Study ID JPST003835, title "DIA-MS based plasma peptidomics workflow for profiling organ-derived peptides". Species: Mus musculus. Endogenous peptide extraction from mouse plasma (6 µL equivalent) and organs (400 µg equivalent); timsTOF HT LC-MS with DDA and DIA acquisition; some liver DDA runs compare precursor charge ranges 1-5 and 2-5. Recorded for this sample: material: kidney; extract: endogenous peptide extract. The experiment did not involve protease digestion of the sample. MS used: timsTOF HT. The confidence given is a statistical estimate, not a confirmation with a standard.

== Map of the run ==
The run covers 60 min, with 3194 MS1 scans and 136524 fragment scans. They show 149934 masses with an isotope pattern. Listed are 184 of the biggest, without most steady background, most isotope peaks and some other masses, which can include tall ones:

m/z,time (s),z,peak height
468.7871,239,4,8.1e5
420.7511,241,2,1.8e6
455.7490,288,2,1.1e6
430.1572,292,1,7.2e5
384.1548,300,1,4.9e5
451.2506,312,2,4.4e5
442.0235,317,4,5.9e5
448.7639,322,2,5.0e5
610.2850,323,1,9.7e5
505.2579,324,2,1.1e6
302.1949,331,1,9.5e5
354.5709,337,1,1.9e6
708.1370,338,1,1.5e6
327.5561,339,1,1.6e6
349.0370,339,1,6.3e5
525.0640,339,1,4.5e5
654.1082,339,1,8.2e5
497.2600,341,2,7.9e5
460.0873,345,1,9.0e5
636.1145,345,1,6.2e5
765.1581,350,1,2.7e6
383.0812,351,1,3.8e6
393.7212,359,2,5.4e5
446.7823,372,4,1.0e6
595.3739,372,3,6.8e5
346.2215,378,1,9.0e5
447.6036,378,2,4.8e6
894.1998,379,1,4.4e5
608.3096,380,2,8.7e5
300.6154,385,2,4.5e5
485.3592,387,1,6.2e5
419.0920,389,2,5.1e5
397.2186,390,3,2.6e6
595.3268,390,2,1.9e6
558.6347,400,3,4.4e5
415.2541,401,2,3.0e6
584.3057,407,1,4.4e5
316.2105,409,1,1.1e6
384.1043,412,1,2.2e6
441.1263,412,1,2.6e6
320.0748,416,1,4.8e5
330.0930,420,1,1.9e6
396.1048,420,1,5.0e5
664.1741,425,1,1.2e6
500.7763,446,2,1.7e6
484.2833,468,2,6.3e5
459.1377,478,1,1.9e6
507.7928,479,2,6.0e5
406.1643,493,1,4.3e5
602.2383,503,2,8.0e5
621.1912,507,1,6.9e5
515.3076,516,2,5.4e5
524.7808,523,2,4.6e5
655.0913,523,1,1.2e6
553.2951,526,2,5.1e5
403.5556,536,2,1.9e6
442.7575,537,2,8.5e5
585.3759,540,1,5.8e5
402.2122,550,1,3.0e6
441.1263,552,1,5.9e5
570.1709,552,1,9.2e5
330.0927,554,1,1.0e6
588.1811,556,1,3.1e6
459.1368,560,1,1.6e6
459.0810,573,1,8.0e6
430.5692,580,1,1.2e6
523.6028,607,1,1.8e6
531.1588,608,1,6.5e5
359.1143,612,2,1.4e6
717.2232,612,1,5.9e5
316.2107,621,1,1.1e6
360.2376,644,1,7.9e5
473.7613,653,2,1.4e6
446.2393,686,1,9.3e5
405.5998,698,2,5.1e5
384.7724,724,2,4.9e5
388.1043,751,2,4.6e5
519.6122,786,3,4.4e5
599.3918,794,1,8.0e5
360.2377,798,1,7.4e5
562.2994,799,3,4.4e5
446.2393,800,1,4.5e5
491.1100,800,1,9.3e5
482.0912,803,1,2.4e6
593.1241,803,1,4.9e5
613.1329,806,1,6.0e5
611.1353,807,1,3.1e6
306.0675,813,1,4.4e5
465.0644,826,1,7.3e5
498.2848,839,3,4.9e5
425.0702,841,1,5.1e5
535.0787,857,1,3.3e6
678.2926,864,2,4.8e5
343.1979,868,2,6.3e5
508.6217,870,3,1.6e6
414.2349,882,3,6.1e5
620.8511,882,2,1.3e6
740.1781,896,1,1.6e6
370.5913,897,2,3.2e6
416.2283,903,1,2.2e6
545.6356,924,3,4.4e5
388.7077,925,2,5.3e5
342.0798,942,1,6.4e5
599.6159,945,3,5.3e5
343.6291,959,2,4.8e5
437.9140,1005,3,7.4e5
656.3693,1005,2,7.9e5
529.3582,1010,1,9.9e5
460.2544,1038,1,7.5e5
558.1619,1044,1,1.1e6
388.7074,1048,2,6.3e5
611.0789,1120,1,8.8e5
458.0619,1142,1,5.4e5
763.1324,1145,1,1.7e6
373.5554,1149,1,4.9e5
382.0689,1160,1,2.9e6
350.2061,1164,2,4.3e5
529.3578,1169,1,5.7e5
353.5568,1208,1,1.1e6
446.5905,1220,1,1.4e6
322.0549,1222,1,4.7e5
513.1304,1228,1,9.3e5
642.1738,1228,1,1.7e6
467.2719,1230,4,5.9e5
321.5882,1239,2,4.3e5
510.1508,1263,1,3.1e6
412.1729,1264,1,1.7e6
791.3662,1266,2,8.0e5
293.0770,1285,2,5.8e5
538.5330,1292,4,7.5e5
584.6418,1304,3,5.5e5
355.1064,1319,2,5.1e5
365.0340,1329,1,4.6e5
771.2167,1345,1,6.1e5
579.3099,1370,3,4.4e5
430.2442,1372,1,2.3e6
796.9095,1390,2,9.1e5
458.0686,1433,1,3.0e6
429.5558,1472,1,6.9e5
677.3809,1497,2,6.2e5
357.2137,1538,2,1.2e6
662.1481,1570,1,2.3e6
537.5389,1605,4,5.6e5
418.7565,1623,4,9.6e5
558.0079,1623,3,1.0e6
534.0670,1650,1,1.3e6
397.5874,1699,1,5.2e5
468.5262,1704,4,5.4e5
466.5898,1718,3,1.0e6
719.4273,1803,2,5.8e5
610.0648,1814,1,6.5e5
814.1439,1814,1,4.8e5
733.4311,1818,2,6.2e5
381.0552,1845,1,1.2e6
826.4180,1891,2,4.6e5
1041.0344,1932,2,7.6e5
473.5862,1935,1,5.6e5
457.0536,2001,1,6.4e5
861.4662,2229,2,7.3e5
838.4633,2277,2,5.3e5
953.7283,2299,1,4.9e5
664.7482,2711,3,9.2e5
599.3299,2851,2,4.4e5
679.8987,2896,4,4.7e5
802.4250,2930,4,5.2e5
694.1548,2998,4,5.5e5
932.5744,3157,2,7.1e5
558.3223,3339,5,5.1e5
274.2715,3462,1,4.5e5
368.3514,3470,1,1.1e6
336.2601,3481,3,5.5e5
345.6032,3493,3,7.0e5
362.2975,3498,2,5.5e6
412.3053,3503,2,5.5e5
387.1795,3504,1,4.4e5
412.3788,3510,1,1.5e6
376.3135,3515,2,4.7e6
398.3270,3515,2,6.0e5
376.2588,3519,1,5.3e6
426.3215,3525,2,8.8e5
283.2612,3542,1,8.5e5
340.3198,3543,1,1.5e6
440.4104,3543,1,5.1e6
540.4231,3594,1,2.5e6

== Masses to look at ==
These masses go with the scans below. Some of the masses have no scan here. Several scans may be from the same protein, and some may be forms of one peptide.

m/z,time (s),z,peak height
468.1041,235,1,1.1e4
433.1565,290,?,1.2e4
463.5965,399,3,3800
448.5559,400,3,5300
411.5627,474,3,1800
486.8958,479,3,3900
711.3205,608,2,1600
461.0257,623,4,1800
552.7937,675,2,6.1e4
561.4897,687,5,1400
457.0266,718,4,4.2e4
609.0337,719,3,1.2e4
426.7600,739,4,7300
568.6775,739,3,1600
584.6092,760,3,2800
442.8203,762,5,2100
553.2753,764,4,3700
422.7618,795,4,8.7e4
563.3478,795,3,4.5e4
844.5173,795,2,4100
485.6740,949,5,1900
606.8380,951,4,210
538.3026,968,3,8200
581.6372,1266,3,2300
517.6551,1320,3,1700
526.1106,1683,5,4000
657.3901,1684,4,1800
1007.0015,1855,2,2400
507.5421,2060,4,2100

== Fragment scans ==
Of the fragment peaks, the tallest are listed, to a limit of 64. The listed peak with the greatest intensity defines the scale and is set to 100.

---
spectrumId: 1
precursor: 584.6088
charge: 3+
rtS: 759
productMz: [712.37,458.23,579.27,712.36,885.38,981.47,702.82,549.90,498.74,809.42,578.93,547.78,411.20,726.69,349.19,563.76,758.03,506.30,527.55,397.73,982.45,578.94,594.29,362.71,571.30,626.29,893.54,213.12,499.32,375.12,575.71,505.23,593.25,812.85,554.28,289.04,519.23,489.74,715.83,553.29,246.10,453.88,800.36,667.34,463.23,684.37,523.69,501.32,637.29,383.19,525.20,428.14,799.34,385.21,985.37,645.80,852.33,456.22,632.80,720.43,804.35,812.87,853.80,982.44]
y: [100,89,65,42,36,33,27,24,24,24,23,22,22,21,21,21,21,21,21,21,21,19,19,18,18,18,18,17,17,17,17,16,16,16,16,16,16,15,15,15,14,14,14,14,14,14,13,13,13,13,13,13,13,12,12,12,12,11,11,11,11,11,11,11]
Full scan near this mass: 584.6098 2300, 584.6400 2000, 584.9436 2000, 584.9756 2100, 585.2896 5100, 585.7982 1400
Fragment ions: {"349.19": "y3+ +MAK", "463.23": "y4+ +N", "626.29": "y5+ +Y", "885.38": "y8+ +SGD", "563.76": "b10++", "578.93": "p-NH3+++"}
Match: KGQKYFDSGDYNMAK (0.90)
Protein: cAMP-regulated phosphoprotein 19 (Arpp19, P56212) (or a close relative)

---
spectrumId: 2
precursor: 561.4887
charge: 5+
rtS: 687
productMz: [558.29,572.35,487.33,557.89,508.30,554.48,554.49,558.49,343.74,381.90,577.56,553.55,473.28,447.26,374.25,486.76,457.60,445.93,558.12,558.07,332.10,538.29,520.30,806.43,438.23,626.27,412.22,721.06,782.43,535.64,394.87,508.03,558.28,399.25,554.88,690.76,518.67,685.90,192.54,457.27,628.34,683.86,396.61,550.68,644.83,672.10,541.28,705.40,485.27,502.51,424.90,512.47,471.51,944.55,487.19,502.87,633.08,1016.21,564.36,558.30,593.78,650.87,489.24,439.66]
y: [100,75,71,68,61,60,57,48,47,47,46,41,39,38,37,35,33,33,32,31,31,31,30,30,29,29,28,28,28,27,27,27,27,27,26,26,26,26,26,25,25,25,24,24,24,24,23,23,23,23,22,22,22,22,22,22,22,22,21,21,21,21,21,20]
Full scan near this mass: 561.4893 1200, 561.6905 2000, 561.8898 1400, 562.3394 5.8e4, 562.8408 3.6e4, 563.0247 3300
Fragment ions: {"374.25": "y3+ +KAR", "487.33": "y4+ +L", "343.74": "y6++ +AK", "944.55": "y8+ +EE", "508.30": "y9++ +A", "572.35": "y10++ +K", "381.90": "y10+++", "457.27": "y12+++ +PE", "806.43": "y21+++", "399.25": "y7-H2O++", "626.27": "b5-H2O+", "557.89": "p-H2O^5", "558.07": "p-NH3^5", "558.28": "p-NH3^5 iso1"}
Match: EEQKEMEDKVTSPEKAEEAKLKAR (0.90)
Protein: cAMP-regulated phosphoprotein 19 (Arpp19, P56212)

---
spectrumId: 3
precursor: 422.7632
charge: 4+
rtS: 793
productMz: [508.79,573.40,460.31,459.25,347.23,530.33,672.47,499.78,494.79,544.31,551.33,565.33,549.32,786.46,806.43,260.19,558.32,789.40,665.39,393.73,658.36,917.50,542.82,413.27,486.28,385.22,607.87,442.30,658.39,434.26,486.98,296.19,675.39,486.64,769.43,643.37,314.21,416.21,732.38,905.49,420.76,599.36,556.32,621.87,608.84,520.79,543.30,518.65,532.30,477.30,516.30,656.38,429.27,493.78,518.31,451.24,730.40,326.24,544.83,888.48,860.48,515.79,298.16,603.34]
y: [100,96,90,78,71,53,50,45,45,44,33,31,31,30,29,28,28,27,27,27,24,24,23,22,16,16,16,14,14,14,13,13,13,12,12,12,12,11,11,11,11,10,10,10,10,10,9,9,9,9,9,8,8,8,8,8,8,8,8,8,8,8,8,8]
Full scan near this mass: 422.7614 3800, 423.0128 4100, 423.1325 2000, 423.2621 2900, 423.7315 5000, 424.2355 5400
Fragment ions: {"260.19": "y2+ +LK", "347.23": "y3+ +S", "460.31": "y4+ +L", "573.40": "y5+ +L", "672.47": "y6+ +V", "486.64": "y13+++", "530.33": "y14+++ +M", "643.37": "b5+", "730.40": "b6+ +S", "888.48": "b8+ +TG", "508.79": "b9++ +K", "558.32": "b10++ +V", "442.30": "y4-H2O+", "786.46": "y14-NH3++", "499.78": "b9-H2O++", "549.32": "b10-H2O++", "860.48": "a8+", "296.19": "int LLS-H2O", "314.21": "int LLS", "326.24": "int VLL", "416.21": "int MQR", "486.98": "y13+++ iso1"}
Match: VMQRKSTGKVLLSLK (0.99)
Protein: Quinone oxidoreductase-like protein 2 (Cryzl2, Q3UNZ8)

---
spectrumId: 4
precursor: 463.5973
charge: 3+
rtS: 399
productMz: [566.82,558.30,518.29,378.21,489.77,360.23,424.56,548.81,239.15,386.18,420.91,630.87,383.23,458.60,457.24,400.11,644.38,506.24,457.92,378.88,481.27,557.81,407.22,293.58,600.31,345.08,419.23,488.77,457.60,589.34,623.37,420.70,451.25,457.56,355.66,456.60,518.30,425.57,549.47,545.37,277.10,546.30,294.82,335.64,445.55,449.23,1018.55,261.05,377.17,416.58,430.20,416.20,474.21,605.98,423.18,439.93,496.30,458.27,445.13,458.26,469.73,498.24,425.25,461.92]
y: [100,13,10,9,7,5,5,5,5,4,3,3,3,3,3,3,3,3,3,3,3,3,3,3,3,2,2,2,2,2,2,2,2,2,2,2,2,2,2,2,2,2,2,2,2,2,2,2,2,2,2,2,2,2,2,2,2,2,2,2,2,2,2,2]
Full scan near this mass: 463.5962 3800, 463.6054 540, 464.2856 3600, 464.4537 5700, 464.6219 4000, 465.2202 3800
Fragment ions: {"360.23": "y5++", "489.77": "y8++ +GSD", "518.29": "y9++ +G", "566.82": "y10++ +P", "378.21": "y10+++", "630.87": "y11++ +K", "420.91": "y11+++", "481.27": "y8-NH3++", "1018.55": "y9-NH3+", "557.81": "y10-H2O++", "558.30": "y10-NH3++", "239.15": "b2-H2O+", "457.60": "p-H2O+++", "457.92": "p-NH3+++"}
Match: QKPGGSDFLRKR (0.90)
Protein: cAMP-regulated phosphoprotein 19 (Arpp19, P56212)

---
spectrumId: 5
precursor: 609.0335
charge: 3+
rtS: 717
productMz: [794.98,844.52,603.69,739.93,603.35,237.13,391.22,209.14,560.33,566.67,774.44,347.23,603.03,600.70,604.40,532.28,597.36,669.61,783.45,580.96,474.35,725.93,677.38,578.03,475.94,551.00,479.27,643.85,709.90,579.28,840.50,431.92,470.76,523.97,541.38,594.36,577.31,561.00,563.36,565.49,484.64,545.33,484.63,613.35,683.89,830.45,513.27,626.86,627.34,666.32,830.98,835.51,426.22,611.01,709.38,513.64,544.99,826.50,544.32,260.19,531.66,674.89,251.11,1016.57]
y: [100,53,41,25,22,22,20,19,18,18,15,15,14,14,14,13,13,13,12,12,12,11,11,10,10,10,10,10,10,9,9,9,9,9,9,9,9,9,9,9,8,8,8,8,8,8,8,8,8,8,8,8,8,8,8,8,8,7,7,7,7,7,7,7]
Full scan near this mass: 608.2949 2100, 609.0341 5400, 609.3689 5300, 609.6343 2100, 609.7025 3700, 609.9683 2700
Relative to scan 3, the neutral mass is about 137.05 Da heavier. The peaks in common include that scan's y2+ and y3+. Moved by the same mass, divided by the ion's charge: that scan's b9++ to 577.31 (b10++ here), b10++ to 626.86 (b11++ here).
Fragment ions: {"260.19": "y2+ +LK", "347.23": "y3+ +S", "794.98": "y14++", "844.52": "y15++ +V", "237.13": "b2+ +HV", "513.27": "b9++", "577.31": "b10++ +K", "626.86": "b11++ +V", "739.93": "b13++ +LL", "783.45": "b14++ +S", "835.51": "y15-H2O++", "674.89": "b12-NH3++", "774.44": "b14-H2O++", "830.98": "b15-H2O++", "209.14": "a2+", "603.03": "p-H2O+++", "603.35": "p-NH3+++", "603.69": "p-NH3+++ iso1"}
Match: HVMQRKSTGKVLLSLK (0.90)
Protein: Quinone oxidoreductase-like protein 2 (Cryzl2, Q3UNZ8)

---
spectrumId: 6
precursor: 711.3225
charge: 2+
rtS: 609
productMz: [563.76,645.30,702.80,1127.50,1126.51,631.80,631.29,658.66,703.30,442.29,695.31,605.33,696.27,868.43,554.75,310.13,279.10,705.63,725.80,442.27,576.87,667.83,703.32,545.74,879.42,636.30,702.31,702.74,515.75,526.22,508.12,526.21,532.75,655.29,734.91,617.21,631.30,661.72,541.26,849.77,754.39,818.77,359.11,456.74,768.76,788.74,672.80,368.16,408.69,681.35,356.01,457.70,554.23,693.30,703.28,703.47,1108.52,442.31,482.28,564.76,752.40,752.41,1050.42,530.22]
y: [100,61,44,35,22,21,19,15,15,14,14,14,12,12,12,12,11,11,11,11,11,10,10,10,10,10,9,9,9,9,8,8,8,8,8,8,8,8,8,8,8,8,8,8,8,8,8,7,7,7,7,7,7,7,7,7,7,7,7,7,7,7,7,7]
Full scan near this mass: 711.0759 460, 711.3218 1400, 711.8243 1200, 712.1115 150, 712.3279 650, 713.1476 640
Fragment ions: {"442.27": "b4+", "605.33": "b5+ +Y", "752.41": "b6+ +F", "1126.51": "b10+", "563.76": "b10++", "645.30": "b11++ +Y", "279.10": "y2-NH3+", "1108.52": "b10-H2O+", "554.75": "b10-H2O++", "636.30": "b11-H2O++", "702.31": "p-H2O++", "702.80": "p-NH3++"}
Match: KGQKYFDSGDYN (0.90)
Protein: cAMP-regulated phosphoprotein 19 (Arpp19, P56212) (or a close relative)

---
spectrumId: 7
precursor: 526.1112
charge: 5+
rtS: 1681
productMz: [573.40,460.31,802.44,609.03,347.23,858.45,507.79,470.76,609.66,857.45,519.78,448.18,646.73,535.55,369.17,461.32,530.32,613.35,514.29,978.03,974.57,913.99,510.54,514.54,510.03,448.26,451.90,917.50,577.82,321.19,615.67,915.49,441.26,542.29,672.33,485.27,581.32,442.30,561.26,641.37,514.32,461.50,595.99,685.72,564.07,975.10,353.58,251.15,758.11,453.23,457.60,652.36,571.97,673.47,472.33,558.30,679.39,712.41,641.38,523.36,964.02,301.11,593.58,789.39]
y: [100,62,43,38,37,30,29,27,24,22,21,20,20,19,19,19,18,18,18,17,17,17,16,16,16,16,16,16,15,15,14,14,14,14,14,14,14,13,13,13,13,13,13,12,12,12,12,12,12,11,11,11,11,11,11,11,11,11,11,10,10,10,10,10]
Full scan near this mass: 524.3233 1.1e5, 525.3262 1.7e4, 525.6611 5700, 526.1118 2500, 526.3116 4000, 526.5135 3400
Compared with scan 5, this peptide measures about 801.44 Da heavier. Recurring here: that scan's y3+. Shifted by that mass, divided by the ion's charge: that scan's b9++ to 913.99 (b16++ here), b10++ to 978.03 (b17++ here).
Fragment ions: {"347.23": "y3+ +SLK", "460.31": "y4+ +L", "573.40": "y5+ +L", "530.32": "y14+++", "609.03": "y16+++ +HV", "646.73": "y17+++ +L", "542.29": "b5+", "802.44": "b7+ +FL", "519.78": "b9++ +HV", "913.99": "b16++", "609.66": "b16+++", "978.03": "b17++ +K", "652.36": "b17+++", "442.30": "y4-H2O+", "672.33": "b6-NH3+", "301.11": "int NDA", "448.18": "int NDAF"}
Match: KINDAFLHVMQRKSTGKVLLSLK (0.90)
Protein: Quinone oxidoreductase-like protein 2 (Cryzl2, Q3UNZ8)

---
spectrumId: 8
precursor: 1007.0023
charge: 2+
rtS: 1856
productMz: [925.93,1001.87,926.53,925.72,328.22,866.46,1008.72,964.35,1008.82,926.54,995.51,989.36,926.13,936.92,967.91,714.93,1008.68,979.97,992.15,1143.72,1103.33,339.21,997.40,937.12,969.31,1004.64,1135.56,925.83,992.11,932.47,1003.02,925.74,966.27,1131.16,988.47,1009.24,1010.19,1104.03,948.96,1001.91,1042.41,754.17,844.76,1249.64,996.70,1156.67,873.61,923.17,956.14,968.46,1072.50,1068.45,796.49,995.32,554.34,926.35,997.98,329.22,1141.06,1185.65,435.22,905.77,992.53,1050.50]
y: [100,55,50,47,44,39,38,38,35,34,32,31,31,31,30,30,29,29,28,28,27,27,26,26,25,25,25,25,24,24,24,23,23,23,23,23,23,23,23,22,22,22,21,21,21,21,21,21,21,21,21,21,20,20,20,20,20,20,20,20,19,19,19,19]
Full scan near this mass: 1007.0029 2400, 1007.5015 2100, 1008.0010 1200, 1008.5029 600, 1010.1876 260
Fragment ions: {"328.22": "y3+ +PLV", "866.46": "y8+", "1249.64": "y12+", "435.22": "b4+", "1135.56": "y11-NH3+", "997.98": "p-H2O++"}
Match: TVFSGSGQPASQPESPQPLV (0.60)
Protein: Espin (Espn, Q9ET47), if the peptide is right

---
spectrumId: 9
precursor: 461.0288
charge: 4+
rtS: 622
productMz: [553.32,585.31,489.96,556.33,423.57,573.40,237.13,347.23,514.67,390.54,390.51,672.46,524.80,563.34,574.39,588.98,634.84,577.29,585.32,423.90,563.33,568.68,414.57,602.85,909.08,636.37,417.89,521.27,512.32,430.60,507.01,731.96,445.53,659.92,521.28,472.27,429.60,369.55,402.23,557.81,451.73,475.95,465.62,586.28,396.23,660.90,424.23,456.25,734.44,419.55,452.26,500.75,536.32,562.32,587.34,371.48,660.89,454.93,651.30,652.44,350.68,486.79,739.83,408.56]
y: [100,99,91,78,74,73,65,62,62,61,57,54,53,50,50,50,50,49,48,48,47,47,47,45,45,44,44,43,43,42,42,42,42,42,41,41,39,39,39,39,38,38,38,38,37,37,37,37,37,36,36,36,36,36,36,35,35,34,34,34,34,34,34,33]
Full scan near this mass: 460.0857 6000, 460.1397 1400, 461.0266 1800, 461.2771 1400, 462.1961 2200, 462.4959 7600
Relative to scan 5, this peptide measures about 16.01 Da heavier. Recurring here: scan 5's b2+ and y3+. Shifted by that mass, divided by the ion's charge: scan 5's b9++ to 521.27, b10++ to 585.32.
Fragment ions: {"347.23": "y3+ +SLK", "573.40": "y5+ +LL", "672.46": "y6+ +V", "568.68": "y15+++", "237.13": "b2+ +HV", "521.27": "b9++", "585.32": "b10++ +K", "390.54": "b10+++", "634.84": "b11++ +V", "423.57": "b11+++", "651.30": "b5-NH3+"}
Match: HVM[+15.9949]QRKSTGKVLLSLK (0.90)
Protein: Quinone oxidoreductase-like protein 2 (Cryzl2, Q3UNZ8)

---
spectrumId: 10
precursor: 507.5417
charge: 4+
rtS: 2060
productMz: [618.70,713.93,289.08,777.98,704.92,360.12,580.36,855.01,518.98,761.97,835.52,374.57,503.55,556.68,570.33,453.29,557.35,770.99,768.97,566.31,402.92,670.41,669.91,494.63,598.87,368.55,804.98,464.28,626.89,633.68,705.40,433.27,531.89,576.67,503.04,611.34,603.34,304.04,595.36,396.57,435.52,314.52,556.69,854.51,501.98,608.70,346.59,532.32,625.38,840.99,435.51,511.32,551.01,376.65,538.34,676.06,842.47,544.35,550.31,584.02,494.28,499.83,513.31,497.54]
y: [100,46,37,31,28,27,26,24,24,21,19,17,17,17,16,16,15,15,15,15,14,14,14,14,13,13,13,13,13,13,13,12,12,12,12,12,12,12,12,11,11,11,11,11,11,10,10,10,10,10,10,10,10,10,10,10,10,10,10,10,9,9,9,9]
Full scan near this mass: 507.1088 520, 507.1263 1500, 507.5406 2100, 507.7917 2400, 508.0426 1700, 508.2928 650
Fragment ions: {"670.41": "y13++", "713.93": "y14++ +S", "777.98": "y15++ +K", "518.98": "y15+++", "556.68": "y16+++ +L", "580.36": "y17+++ +A", "435.52": "y17++++", "618.70": "y18+++ +D", "464.28": "y18++++", "289.08": "b2+ +[+42.0106]-MD", "360.12": "b3+ +A", "566.31": "b16+++", "854.51": "y8-NH3+", "704.92": "y14-H2O++", "768.97": "y15-H2O++", "503.04": "p-H2O++++"}
Match: [+42.0106]-MDALKSAGRALIRSPSLAK (0.90)
Protein: Low density lipoprotein receptor adapter protein 1 (Ldlrap1, Q8C142)

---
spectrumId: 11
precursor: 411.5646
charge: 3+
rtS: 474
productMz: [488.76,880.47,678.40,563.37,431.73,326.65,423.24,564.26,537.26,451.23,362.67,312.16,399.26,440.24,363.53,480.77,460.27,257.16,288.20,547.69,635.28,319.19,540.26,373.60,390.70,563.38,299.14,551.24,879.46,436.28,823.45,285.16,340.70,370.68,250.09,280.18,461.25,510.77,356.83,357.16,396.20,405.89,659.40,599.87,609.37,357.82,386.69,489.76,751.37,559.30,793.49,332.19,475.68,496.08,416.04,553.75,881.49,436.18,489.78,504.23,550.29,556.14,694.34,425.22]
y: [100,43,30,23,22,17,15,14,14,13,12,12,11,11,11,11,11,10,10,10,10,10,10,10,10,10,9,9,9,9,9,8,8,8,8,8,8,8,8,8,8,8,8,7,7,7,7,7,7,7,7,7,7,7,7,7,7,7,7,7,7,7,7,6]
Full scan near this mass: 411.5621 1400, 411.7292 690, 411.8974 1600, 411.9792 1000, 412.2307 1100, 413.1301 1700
Fragment ions: {"563.37": "y4+", "678.40": "y5+ +D", "879.46": "y8+ +GGS", "440.24": "y8++", "488.76": "y9++ +P", "257.16": "b2+ +QK", "399.26": "y3-NH3+", "431.73": "y8-NH3++", "451.23": "b5-NH3+", "326.65": "b7-H2O++", "405.89": "p-NH3+++"}
Match: QKPGGSDFLRK (0.90)
Protein: cAMP-regulated phosphoprotein 19 (Arpp19, P56212)

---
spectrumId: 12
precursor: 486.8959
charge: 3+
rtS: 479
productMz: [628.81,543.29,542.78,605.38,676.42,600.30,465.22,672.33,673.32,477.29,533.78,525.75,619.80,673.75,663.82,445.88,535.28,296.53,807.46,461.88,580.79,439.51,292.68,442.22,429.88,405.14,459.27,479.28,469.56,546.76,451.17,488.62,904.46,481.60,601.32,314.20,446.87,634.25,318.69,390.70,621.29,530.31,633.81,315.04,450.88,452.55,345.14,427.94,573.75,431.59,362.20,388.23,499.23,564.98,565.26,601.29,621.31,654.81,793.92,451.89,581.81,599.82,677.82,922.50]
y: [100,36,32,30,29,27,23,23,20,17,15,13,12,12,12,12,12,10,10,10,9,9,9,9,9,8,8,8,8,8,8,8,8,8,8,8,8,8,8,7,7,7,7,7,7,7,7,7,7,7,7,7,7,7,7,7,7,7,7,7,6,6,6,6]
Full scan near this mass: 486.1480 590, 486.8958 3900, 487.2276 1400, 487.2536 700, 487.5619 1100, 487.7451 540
Fragment ions: {"477.29": "y4+", "605.38": "y5+ +K", "676.42": "y6+ +A", "807.46": "y7+ +M", "542.78": "y9++ +YN", "600.30": "y10++ +D", "628.81": "y11++ +G", "672.33": "y12++ +S", "459.27": "y4-H2O+", "904.46": "y8-NH3+", "619.80": "y11-H2O++", "663.82": "y12-NH3++", "543.29": "y9++ iso1"}
Match: DSGDYNMAKAKMK (0.99)
Protein: cAMP-regulated phosphoprotein 19 (Arpp19, P56212) (or a close relative)

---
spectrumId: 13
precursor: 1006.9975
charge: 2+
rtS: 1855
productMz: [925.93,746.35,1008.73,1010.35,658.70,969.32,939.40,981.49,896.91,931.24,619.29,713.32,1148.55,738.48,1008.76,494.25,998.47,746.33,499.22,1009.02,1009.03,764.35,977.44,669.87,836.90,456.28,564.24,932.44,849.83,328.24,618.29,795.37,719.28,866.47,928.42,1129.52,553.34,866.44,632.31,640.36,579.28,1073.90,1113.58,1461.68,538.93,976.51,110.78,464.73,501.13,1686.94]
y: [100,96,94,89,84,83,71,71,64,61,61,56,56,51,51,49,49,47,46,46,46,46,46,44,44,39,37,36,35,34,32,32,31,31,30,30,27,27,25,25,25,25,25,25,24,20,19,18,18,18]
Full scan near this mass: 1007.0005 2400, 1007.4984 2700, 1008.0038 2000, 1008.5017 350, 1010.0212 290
Fragment ions: {"456.28": "y4+", "553.34": "y5+ +P", "640.36": "y6+ +S", "866.47": "y8+ +PE", "579.28": "b6+", "764.35": "b8+ +GQ", "932.44": "b10+ +PA", "976.51": "y9-H2O+", "618.29": "b7-H2O+", "746.35": "b8-H2O+", "1129.52": "b12-H2O+", "998.47": "p-NH3++"}
Match: TVFSGSGQPASQPESPQPLV (0.90)
Protein: Espin (Espn, Q9ET47)

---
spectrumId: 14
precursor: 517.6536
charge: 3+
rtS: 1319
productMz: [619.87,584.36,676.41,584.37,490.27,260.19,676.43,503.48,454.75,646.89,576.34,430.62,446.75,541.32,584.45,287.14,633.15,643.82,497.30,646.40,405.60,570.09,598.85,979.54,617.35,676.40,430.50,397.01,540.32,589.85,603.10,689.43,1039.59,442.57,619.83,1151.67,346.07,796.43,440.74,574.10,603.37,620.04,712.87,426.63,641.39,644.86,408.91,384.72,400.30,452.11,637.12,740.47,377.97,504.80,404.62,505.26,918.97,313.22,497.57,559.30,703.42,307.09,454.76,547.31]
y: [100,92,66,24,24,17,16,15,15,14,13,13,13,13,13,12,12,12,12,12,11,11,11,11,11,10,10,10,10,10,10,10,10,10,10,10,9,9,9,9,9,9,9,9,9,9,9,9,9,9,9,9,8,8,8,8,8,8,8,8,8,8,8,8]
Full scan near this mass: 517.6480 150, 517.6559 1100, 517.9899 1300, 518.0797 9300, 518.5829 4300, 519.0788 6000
Fragment ions: {"260.19": "y2+ +LK", "584.36": "y9++", "619.87": "y10++ +A", "676.41": "y11++ +L", "740.47": "y12++ +K", "589.85": "b10++", "646.40": "b11++ +I"}
Match: AKLAPWQRQVILK (0.99)
Protein: Espin (Espn, Q9ET47)

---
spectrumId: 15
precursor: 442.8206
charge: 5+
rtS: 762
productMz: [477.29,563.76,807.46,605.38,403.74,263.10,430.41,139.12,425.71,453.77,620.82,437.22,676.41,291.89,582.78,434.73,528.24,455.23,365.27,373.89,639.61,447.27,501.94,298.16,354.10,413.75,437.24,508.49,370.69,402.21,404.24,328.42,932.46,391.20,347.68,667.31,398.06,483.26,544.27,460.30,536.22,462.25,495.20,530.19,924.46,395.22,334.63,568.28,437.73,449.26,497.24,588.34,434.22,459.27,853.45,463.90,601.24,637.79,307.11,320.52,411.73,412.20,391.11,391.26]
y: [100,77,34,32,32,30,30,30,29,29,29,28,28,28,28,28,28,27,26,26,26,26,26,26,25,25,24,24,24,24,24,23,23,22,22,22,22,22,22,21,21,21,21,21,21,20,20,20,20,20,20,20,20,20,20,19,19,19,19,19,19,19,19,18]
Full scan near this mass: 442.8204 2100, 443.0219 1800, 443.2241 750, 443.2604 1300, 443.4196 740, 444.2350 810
Against scan 12, the neutral mass is about 751.40 Da heavier. Shared peaks include scan 12's y4+, y5+, y6+ and y7+.
Fragment ions: {"477.29": "y4+", "605.38": "y5+ +K", "676.41": "y6+ +A", "807.46": "y7+ +M", "404.24": "y7++", "434.22": "b7++", "563.76": "b10++ +SGD", "425.71": "b7-NH3++", "497.24": "b9-H2O++"}
Match: KGQKYFDSGDYNMAKAKMK (0.90)
Protein: cAMP-regulated phosphoprotein 19 (Arpp19, P56212) (or a close relative)

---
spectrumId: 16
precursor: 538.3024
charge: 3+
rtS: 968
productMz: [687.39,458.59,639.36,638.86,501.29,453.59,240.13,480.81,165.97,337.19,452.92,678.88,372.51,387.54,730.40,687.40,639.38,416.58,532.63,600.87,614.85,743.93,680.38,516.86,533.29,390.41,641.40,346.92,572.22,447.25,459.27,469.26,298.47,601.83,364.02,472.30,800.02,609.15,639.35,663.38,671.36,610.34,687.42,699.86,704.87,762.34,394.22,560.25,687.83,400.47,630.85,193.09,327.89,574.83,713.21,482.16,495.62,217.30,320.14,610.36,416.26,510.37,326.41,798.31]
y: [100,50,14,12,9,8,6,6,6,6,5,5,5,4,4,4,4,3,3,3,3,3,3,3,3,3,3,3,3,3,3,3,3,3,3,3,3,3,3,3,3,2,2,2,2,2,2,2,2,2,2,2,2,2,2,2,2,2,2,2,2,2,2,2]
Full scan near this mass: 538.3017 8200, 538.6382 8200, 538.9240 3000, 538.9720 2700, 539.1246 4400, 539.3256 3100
Fragment ions: {"416.26": "y3+ +RLQ", "480.81": "y7++", "610.36": "y10++ +GSD", "638.86": "y11++ +G", "687.39": "y12++ +P", "458.59": "y12+++", "501.29": "y13+++ +K", "240.13": "b2+ +[-17.0265]-QK", "337.19": "b3+ +P", "472.30": "y7-NH3++", "601.83": "y10-NH3++", "678.88": "y12-NH3++", "532.63": "p-NH3+++", "639.36": "y11++ iso1"}
Match: [-17.0265]-QKPGGSDFLRKRLQ (0.90)
Protein: cAMP-regulated phosphoprotein 19 (Arpp19, P56212)

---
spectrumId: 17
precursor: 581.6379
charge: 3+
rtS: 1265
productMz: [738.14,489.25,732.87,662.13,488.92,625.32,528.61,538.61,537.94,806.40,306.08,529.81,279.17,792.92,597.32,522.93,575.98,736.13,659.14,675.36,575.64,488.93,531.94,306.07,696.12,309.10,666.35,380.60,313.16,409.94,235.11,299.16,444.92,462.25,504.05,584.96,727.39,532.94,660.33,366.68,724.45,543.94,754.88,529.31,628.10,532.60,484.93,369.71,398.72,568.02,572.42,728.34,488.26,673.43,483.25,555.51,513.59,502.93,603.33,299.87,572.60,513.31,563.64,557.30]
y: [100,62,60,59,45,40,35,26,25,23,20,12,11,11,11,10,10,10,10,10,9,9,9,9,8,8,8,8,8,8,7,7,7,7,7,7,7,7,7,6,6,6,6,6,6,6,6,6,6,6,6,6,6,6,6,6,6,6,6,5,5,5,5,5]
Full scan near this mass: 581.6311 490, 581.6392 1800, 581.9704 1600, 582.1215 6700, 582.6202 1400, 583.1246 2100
Fragment ions: {"279.17": "y2+ +FL", "488.26": "b4+", "625.32": "b5+ +H", "313.16": "b5++", "369.71": "b6++ +L", "462.25": "b8++ +GQ", "603.33": "b11++ +KPG", "675.36": "b13++ +GS", "732.87": "b14++ +D", "806.40": "b15++ +F", "666.35": "b13-H2O++", "597.32": "a5+", "575.64": "p-H2O+++"}
Match: ARYPHLGQKPGGSDFL (0.99)
Protein: cAMP-regulated phosphoprotein 19 (Arpp19, P56212)

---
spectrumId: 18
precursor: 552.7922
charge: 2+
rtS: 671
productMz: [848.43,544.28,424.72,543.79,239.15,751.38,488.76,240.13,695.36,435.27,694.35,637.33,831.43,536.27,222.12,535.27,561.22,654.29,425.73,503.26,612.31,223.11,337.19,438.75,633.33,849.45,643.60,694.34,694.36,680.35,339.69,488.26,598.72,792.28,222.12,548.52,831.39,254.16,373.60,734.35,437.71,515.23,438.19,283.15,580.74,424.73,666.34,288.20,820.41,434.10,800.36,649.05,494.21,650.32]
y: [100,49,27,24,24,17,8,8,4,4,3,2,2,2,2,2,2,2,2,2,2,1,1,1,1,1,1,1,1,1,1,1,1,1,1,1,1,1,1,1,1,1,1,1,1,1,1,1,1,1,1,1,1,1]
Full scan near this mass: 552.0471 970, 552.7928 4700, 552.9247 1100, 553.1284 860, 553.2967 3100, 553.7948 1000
Fragment ions: {"288.20": "y2+ +LR", "435.27": "y3+ +F", "637.33": "y5+ +SD", "694.35": "y6+ +G", "751.38": "y7+ +G", "848.43": "y8+ +P", "424.72": "y8++", "488.76": "y9++ +K", "734.35": "y7-NH3+", "831.39": "y8-NH3+", "239.15": "b2-H2O+", "240.13": "b2-NH3+", "337.19": "b3-NH3+", "800.36": "b8-NH3+", "543.79": "p-H2O++", "544.28": "p-NH3++"}
Match: QKPGGSDFLR (0.99)
Protein: cAMP-regulated phosphoprotein 19 (Arpp19, P56212)

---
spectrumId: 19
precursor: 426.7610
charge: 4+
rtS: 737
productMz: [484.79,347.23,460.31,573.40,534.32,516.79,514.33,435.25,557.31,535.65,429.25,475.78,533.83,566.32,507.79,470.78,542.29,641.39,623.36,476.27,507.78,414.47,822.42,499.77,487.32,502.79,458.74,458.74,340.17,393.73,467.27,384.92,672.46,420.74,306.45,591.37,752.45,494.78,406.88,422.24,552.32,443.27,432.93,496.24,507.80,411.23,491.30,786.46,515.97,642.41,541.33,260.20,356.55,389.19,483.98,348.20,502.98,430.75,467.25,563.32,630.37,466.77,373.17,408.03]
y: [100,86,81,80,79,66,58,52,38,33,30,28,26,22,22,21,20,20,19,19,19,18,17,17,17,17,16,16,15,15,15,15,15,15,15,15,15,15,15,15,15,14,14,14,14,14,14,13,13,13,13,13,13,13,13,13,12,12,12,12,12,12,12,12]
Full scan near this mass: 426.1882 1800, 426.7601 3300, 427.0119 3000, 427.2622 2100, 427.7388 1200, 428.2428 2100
Against scan 3, the neutral mass is about 15.99 Da heavier. Shared peaks include scan 3's y2+, y3+, y4+, y5+ and y6+. Shifted by that mass, divided by the ion's charge: scan 3's b9++ to 516.79, b10++ to 566.32, y14+++ to 535.65.
Fragment ions: {"260.20": "y2+ +LK", "347.23": "y3+ +S", "460.31": "y4+ +L", "573.40": "y5+ +L", "672.46": "y6+ +V", "535.65": "y14+++", "516.79": "b9++", "566.32": "b10++ +V", "514.33": "y10-H2O++", "467.27": "b4-CH4SO+", "507.78": "b9-H2O++", "557.31": "b10-H2O++"}
Match: VM[+15.9949]QRKSTGKVLLSLK (0.90)
Protein: Quinone oxidoreductase-like protein 2 (Cryzl2, Q3UNZ8)

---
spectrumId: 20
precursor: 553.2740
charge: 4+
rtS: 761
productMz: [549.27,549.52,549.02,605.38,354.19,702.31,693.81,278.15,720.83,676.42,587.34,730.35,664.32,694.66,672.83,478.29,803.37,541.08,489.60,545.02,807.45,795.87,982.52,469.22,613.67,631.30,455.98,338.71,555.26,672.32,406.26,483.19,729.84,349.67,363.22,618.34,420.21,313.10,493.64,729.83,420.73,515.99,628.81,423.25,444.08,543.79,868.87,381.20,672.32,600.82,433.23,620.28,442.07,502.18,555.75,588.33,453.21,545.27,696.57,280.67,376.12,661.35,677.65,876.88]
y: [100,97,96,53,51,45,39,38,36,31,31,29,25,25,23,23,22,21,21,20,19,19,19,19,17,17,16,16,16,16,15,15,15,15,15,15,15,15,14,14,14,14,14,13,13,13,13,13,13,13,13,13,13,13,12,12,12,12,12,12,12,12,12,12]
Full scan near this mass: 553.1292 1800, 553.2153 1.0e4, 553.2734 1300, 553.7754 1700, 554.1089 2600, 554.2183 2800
Same neutral mass as scan 15, in a different charge state and at about the same time. Shared peaks include scan 15's y5+, y6+ and y7+.
Fragment ions: {"278.15": "y2+ +MK", "605.38": "y5+ +KAK", "676.42": "y6+ +A", "338.71": "y6++", "807.45": "y7+ +M", "628.81": "y11++", "672.32": "y12++ +S", "729.84": "y13++ +D", "803.37": "y14++ +F", "694.66": "y18+++", "702.31": "b12++", "720.83": "y13-H2O++", "587.34": "b5-H2O+", "469.22": "b8-NH3++", "555.26": "b10-NH3++", "693.81": "b12-NH3++", "549.02": "p-NH3++++", "549.27": "p-NH3++++ iso1", "549.52": "p-NH3++++ iso2"}
Match: KGQKYFDSGDYNMAKAKMK (0.99)
Protein: cAMP-regulated phosphoprotein 19 (Arpp19, P56212) (or a close relative)

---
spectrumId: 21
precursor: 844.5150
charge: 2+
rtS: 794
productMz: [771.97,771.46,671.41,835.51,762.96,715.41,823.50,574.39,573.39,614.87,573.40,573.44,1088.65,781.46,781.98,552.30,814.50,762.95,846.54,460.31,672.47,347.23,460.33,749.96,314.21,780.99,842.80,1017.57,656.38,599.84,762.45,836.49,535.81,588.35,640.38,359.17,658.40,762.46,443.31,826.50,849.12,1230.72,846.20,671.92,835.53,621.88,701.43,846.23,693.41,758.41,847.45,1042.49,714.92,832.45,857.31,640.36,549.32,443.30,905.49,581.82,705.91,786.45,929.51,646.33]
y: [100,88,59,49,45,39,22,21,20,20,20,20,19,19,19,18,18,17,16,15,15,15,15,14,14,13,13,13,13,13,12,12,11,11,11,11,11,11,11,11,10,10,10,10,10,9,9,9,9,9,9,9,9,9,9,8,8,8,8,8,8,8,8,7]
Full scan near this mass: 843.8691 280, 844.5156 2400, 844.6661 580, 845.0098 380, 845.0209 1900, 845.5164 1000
The same neutral mass as scan 3, at another charge and at about the same time. Recurring here: scan 3's y3+, y4+, y5+ and y6+.
Fragment ions: {"347.23": "y3+ +SLK", "460.31": "y4+ +L", "573.40": "y5+ +L", "672.47": "y6+ +V", "359.17": "b3+ +VMQ", "614.87": "b11++", "671.41": "b12++ +L", "714.92": "b13++ +S", "771.46": "b14++ +L", "549.32": "b10-H2O++", "705.91": "b13-H2O++", "762.45": "b14-H2O++", "762.95": "b14-NH3++", "835.51": "p-H2O++", "314.21": "int LLS"}
Match: VMQRKSTGKVLLSLK (0.99)
Protein: Quinone oxidoreductase-like protein 2 (Cryzl2, Q3UNZ8)

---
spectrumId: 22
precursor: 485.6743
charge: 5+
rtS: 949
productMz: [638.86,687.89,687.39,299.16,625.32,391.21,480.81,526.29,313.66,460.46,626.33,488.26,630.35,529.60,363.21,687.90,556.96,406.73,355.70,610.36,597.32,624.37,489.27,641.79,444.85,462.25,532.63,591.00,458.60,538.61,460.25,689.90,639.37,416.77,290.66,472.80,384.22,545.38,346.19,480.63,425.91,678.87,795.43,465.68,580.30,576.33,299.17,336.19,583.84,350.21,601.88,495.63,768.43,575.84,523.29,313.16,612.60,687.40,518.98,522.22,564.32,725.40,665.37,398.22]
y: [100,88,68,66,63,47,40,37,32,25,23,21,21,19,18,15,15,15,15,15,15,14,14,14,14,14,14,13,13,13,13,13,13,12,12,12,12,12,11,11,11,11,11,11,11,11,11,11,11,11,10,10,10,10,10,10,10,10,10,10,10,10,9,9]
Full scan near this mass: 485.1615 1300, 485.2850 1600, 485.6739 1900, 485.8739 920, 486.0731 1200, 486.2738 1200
Against scan 17, the neutral mass is about 681.44 Da heavier. Shared peaks include that scan's b4+, b5+, b5++ and b8++.
Fragment ions: {"480.81": "y7++", "610.36": "y10++ +GSD", "638.86": "y11++ +G", "687.39": "y12++ +P", "458.60": "y12+++", "391.21": "b3+ +ARY", "488.26": "b4+ +P", "625.32": "b5+ +H", "313.16": "b5++", "795.43": "b7+ +LG", "398.22": "b7++", "462.25": "b8++ +Q", "526.29": "b9++ +K", "630.35": "y11-NH3++", "678.87": "y12-NH3++", "363.21": "a3+", "597.32": "a5+", "299.17": "int LGQ", "687.89": "y12++ iso1"}
Match: ARYPHLGQKPGGSDFLRKRLQ (0.90)
Protein: cAMP-regulated phosphoprotein 19 (Arpp19, P56212)

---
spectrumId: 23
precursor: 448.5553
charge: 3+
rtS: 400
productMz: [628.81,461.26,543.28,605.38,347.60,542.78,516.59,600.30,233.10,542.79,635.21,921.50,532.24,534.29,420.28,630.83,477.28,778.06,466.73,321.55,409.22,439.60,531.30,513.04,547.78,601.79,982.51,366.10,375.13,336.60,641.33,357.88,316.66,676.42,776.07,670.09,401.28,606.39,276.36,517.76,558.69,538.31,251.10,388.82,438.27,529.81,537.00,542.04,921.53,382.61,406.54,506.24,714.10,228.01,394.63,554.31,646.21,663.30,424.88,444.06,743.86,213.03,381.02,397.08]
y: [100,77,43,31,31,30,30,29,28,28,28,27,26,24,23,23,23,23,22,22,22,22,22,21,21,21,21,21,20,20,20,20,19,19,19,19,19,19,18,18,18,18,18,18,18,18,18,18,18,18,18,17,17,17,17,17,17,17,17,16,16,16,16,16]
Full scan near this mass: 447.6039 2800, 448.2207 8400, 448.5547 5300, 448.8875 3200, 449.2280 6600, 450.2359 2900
Relative to scan 12, this peptide measures about 115.02 Da lighter. Shared peaks include scan 12's y4+, y5+, y6+, y9++, y10++ and y11++.
Fragment ions: {"477.28": "y4+", "605.38": "y5+ +K", "676.42": "y6+ +A", "921.50": "y8+ +NM", "461.26": "y8++", "542.79": "y9++ +Y", "600.30": "y10++ +D", "628.81": "y11++ +G"}
Match: SGDYNMAKAKMK (0.99)
Protein: cAMP-regulated phosphoprotein 19 (Arpp19, P56212) (or a close relative)

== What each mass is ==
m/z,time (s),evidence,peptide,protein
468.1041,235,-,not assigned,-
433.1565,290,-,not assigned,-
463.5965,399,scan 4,QKPGGSDFLRKR,Arpp19
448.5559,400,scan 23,SGDYNMAKAKMK,Arpp19 (or a close relative)
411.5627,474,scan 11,QKPGGSDFLRK,Arpp19
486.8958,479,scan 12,DSGDYNMAKAKMK,Arpp19 (or a close relative)
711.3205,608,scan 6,KGQKYFDSGDYN,Arpp19 (or a close relative)
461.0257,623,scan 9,HVM[+15.9949]QRKSTGKVLLSLK,Cryzl2
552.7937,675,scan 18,QKPGGSDFLR,Arpp19
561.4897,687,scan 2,EEQKEMEDKVTSPEKAEEAKLKAR,Arpp19
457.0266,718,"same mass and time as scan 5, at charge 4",HVMQRKSTGKVLLSLK,Cryzl2
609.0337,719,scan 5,HVMQRKSTGKVLLSLK,Cryzl2
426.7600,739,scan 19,VM[+15.9949]QRKSTGKVLLSLK,Cryzl2
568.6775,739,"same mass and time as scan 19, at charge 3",VM[+15.9949]QRKSTGKVLLSLK,Cryzl2
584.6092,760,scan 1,KGQKYFDSGDYNMAK,Arpp19 (or a close relative)
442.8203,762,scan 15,KGQKYFDSGDYNMAKAKMK,Arpp19 (or a close relative)
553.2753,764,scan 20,KGQKYFDSGDYNMAKAKMK,Arpp19 (or a close relative)
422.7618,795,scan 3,VMQRKSTGKVLLSLK,Cryzl2
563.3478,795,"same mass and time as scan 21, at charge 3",VMQRKSTGKVLLSLK,Cryzl2
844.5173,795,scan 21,VMQRKSTGKVLLSLK,Cryzl2
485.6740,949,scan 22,ARYPHLGQKPGGSDFLRKRLQ,Arpp19
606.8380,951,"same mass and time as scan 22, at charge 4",ARYPHLGQKPGGSDFLRKRLQ,Arpp19
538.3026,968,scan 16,[-17.0265]-QKPGGSDFLRKRLQ,Arpp19
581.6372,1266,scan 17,ARYPHLGQKPGGSDFL,Arpp19
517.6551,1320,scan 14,AKLAPWQRQVILK,Espn
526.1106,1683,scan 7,KINDAFLHVMQRKSTGKVLLSLK,Cryzl2
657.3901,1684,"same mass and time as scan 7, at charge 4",KINDAFLHVMQRKSTGKVLLSLK,Cryzl2
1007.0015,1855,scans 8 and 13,TVFSGSGQPASQPESPQPLV,Espn
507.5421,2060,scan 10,[+42.0106]-MDALKSAGRALIRSPSLAK,Ldlrap1

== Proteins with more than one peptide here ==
- Scans 1, 2, 4, 6, 11, 12, 15, 16, 17, 18, 20, 22 and 23: 12 peptides of cAMP-regulated phosphoprotein 19 (Arpp19, P56212). These scans cover residues 12-73 of its 112 residues. 5 of the peptides could also come from a close relative.
- Scans 3, 5, 7, 9, 19 and 21: 3 peptides of Quinone oxidoreductase-like protein 2 (Cryzl2, Q3UNZ8). These scans cover residues 328-350 of its 350 residues.
- Scans 13 and 14: 2 peptides of Espin (Espn, Q9ET47). These scans cover residues 694-713 and 853-865 of its 871 residues. Scan 8 may belong here too.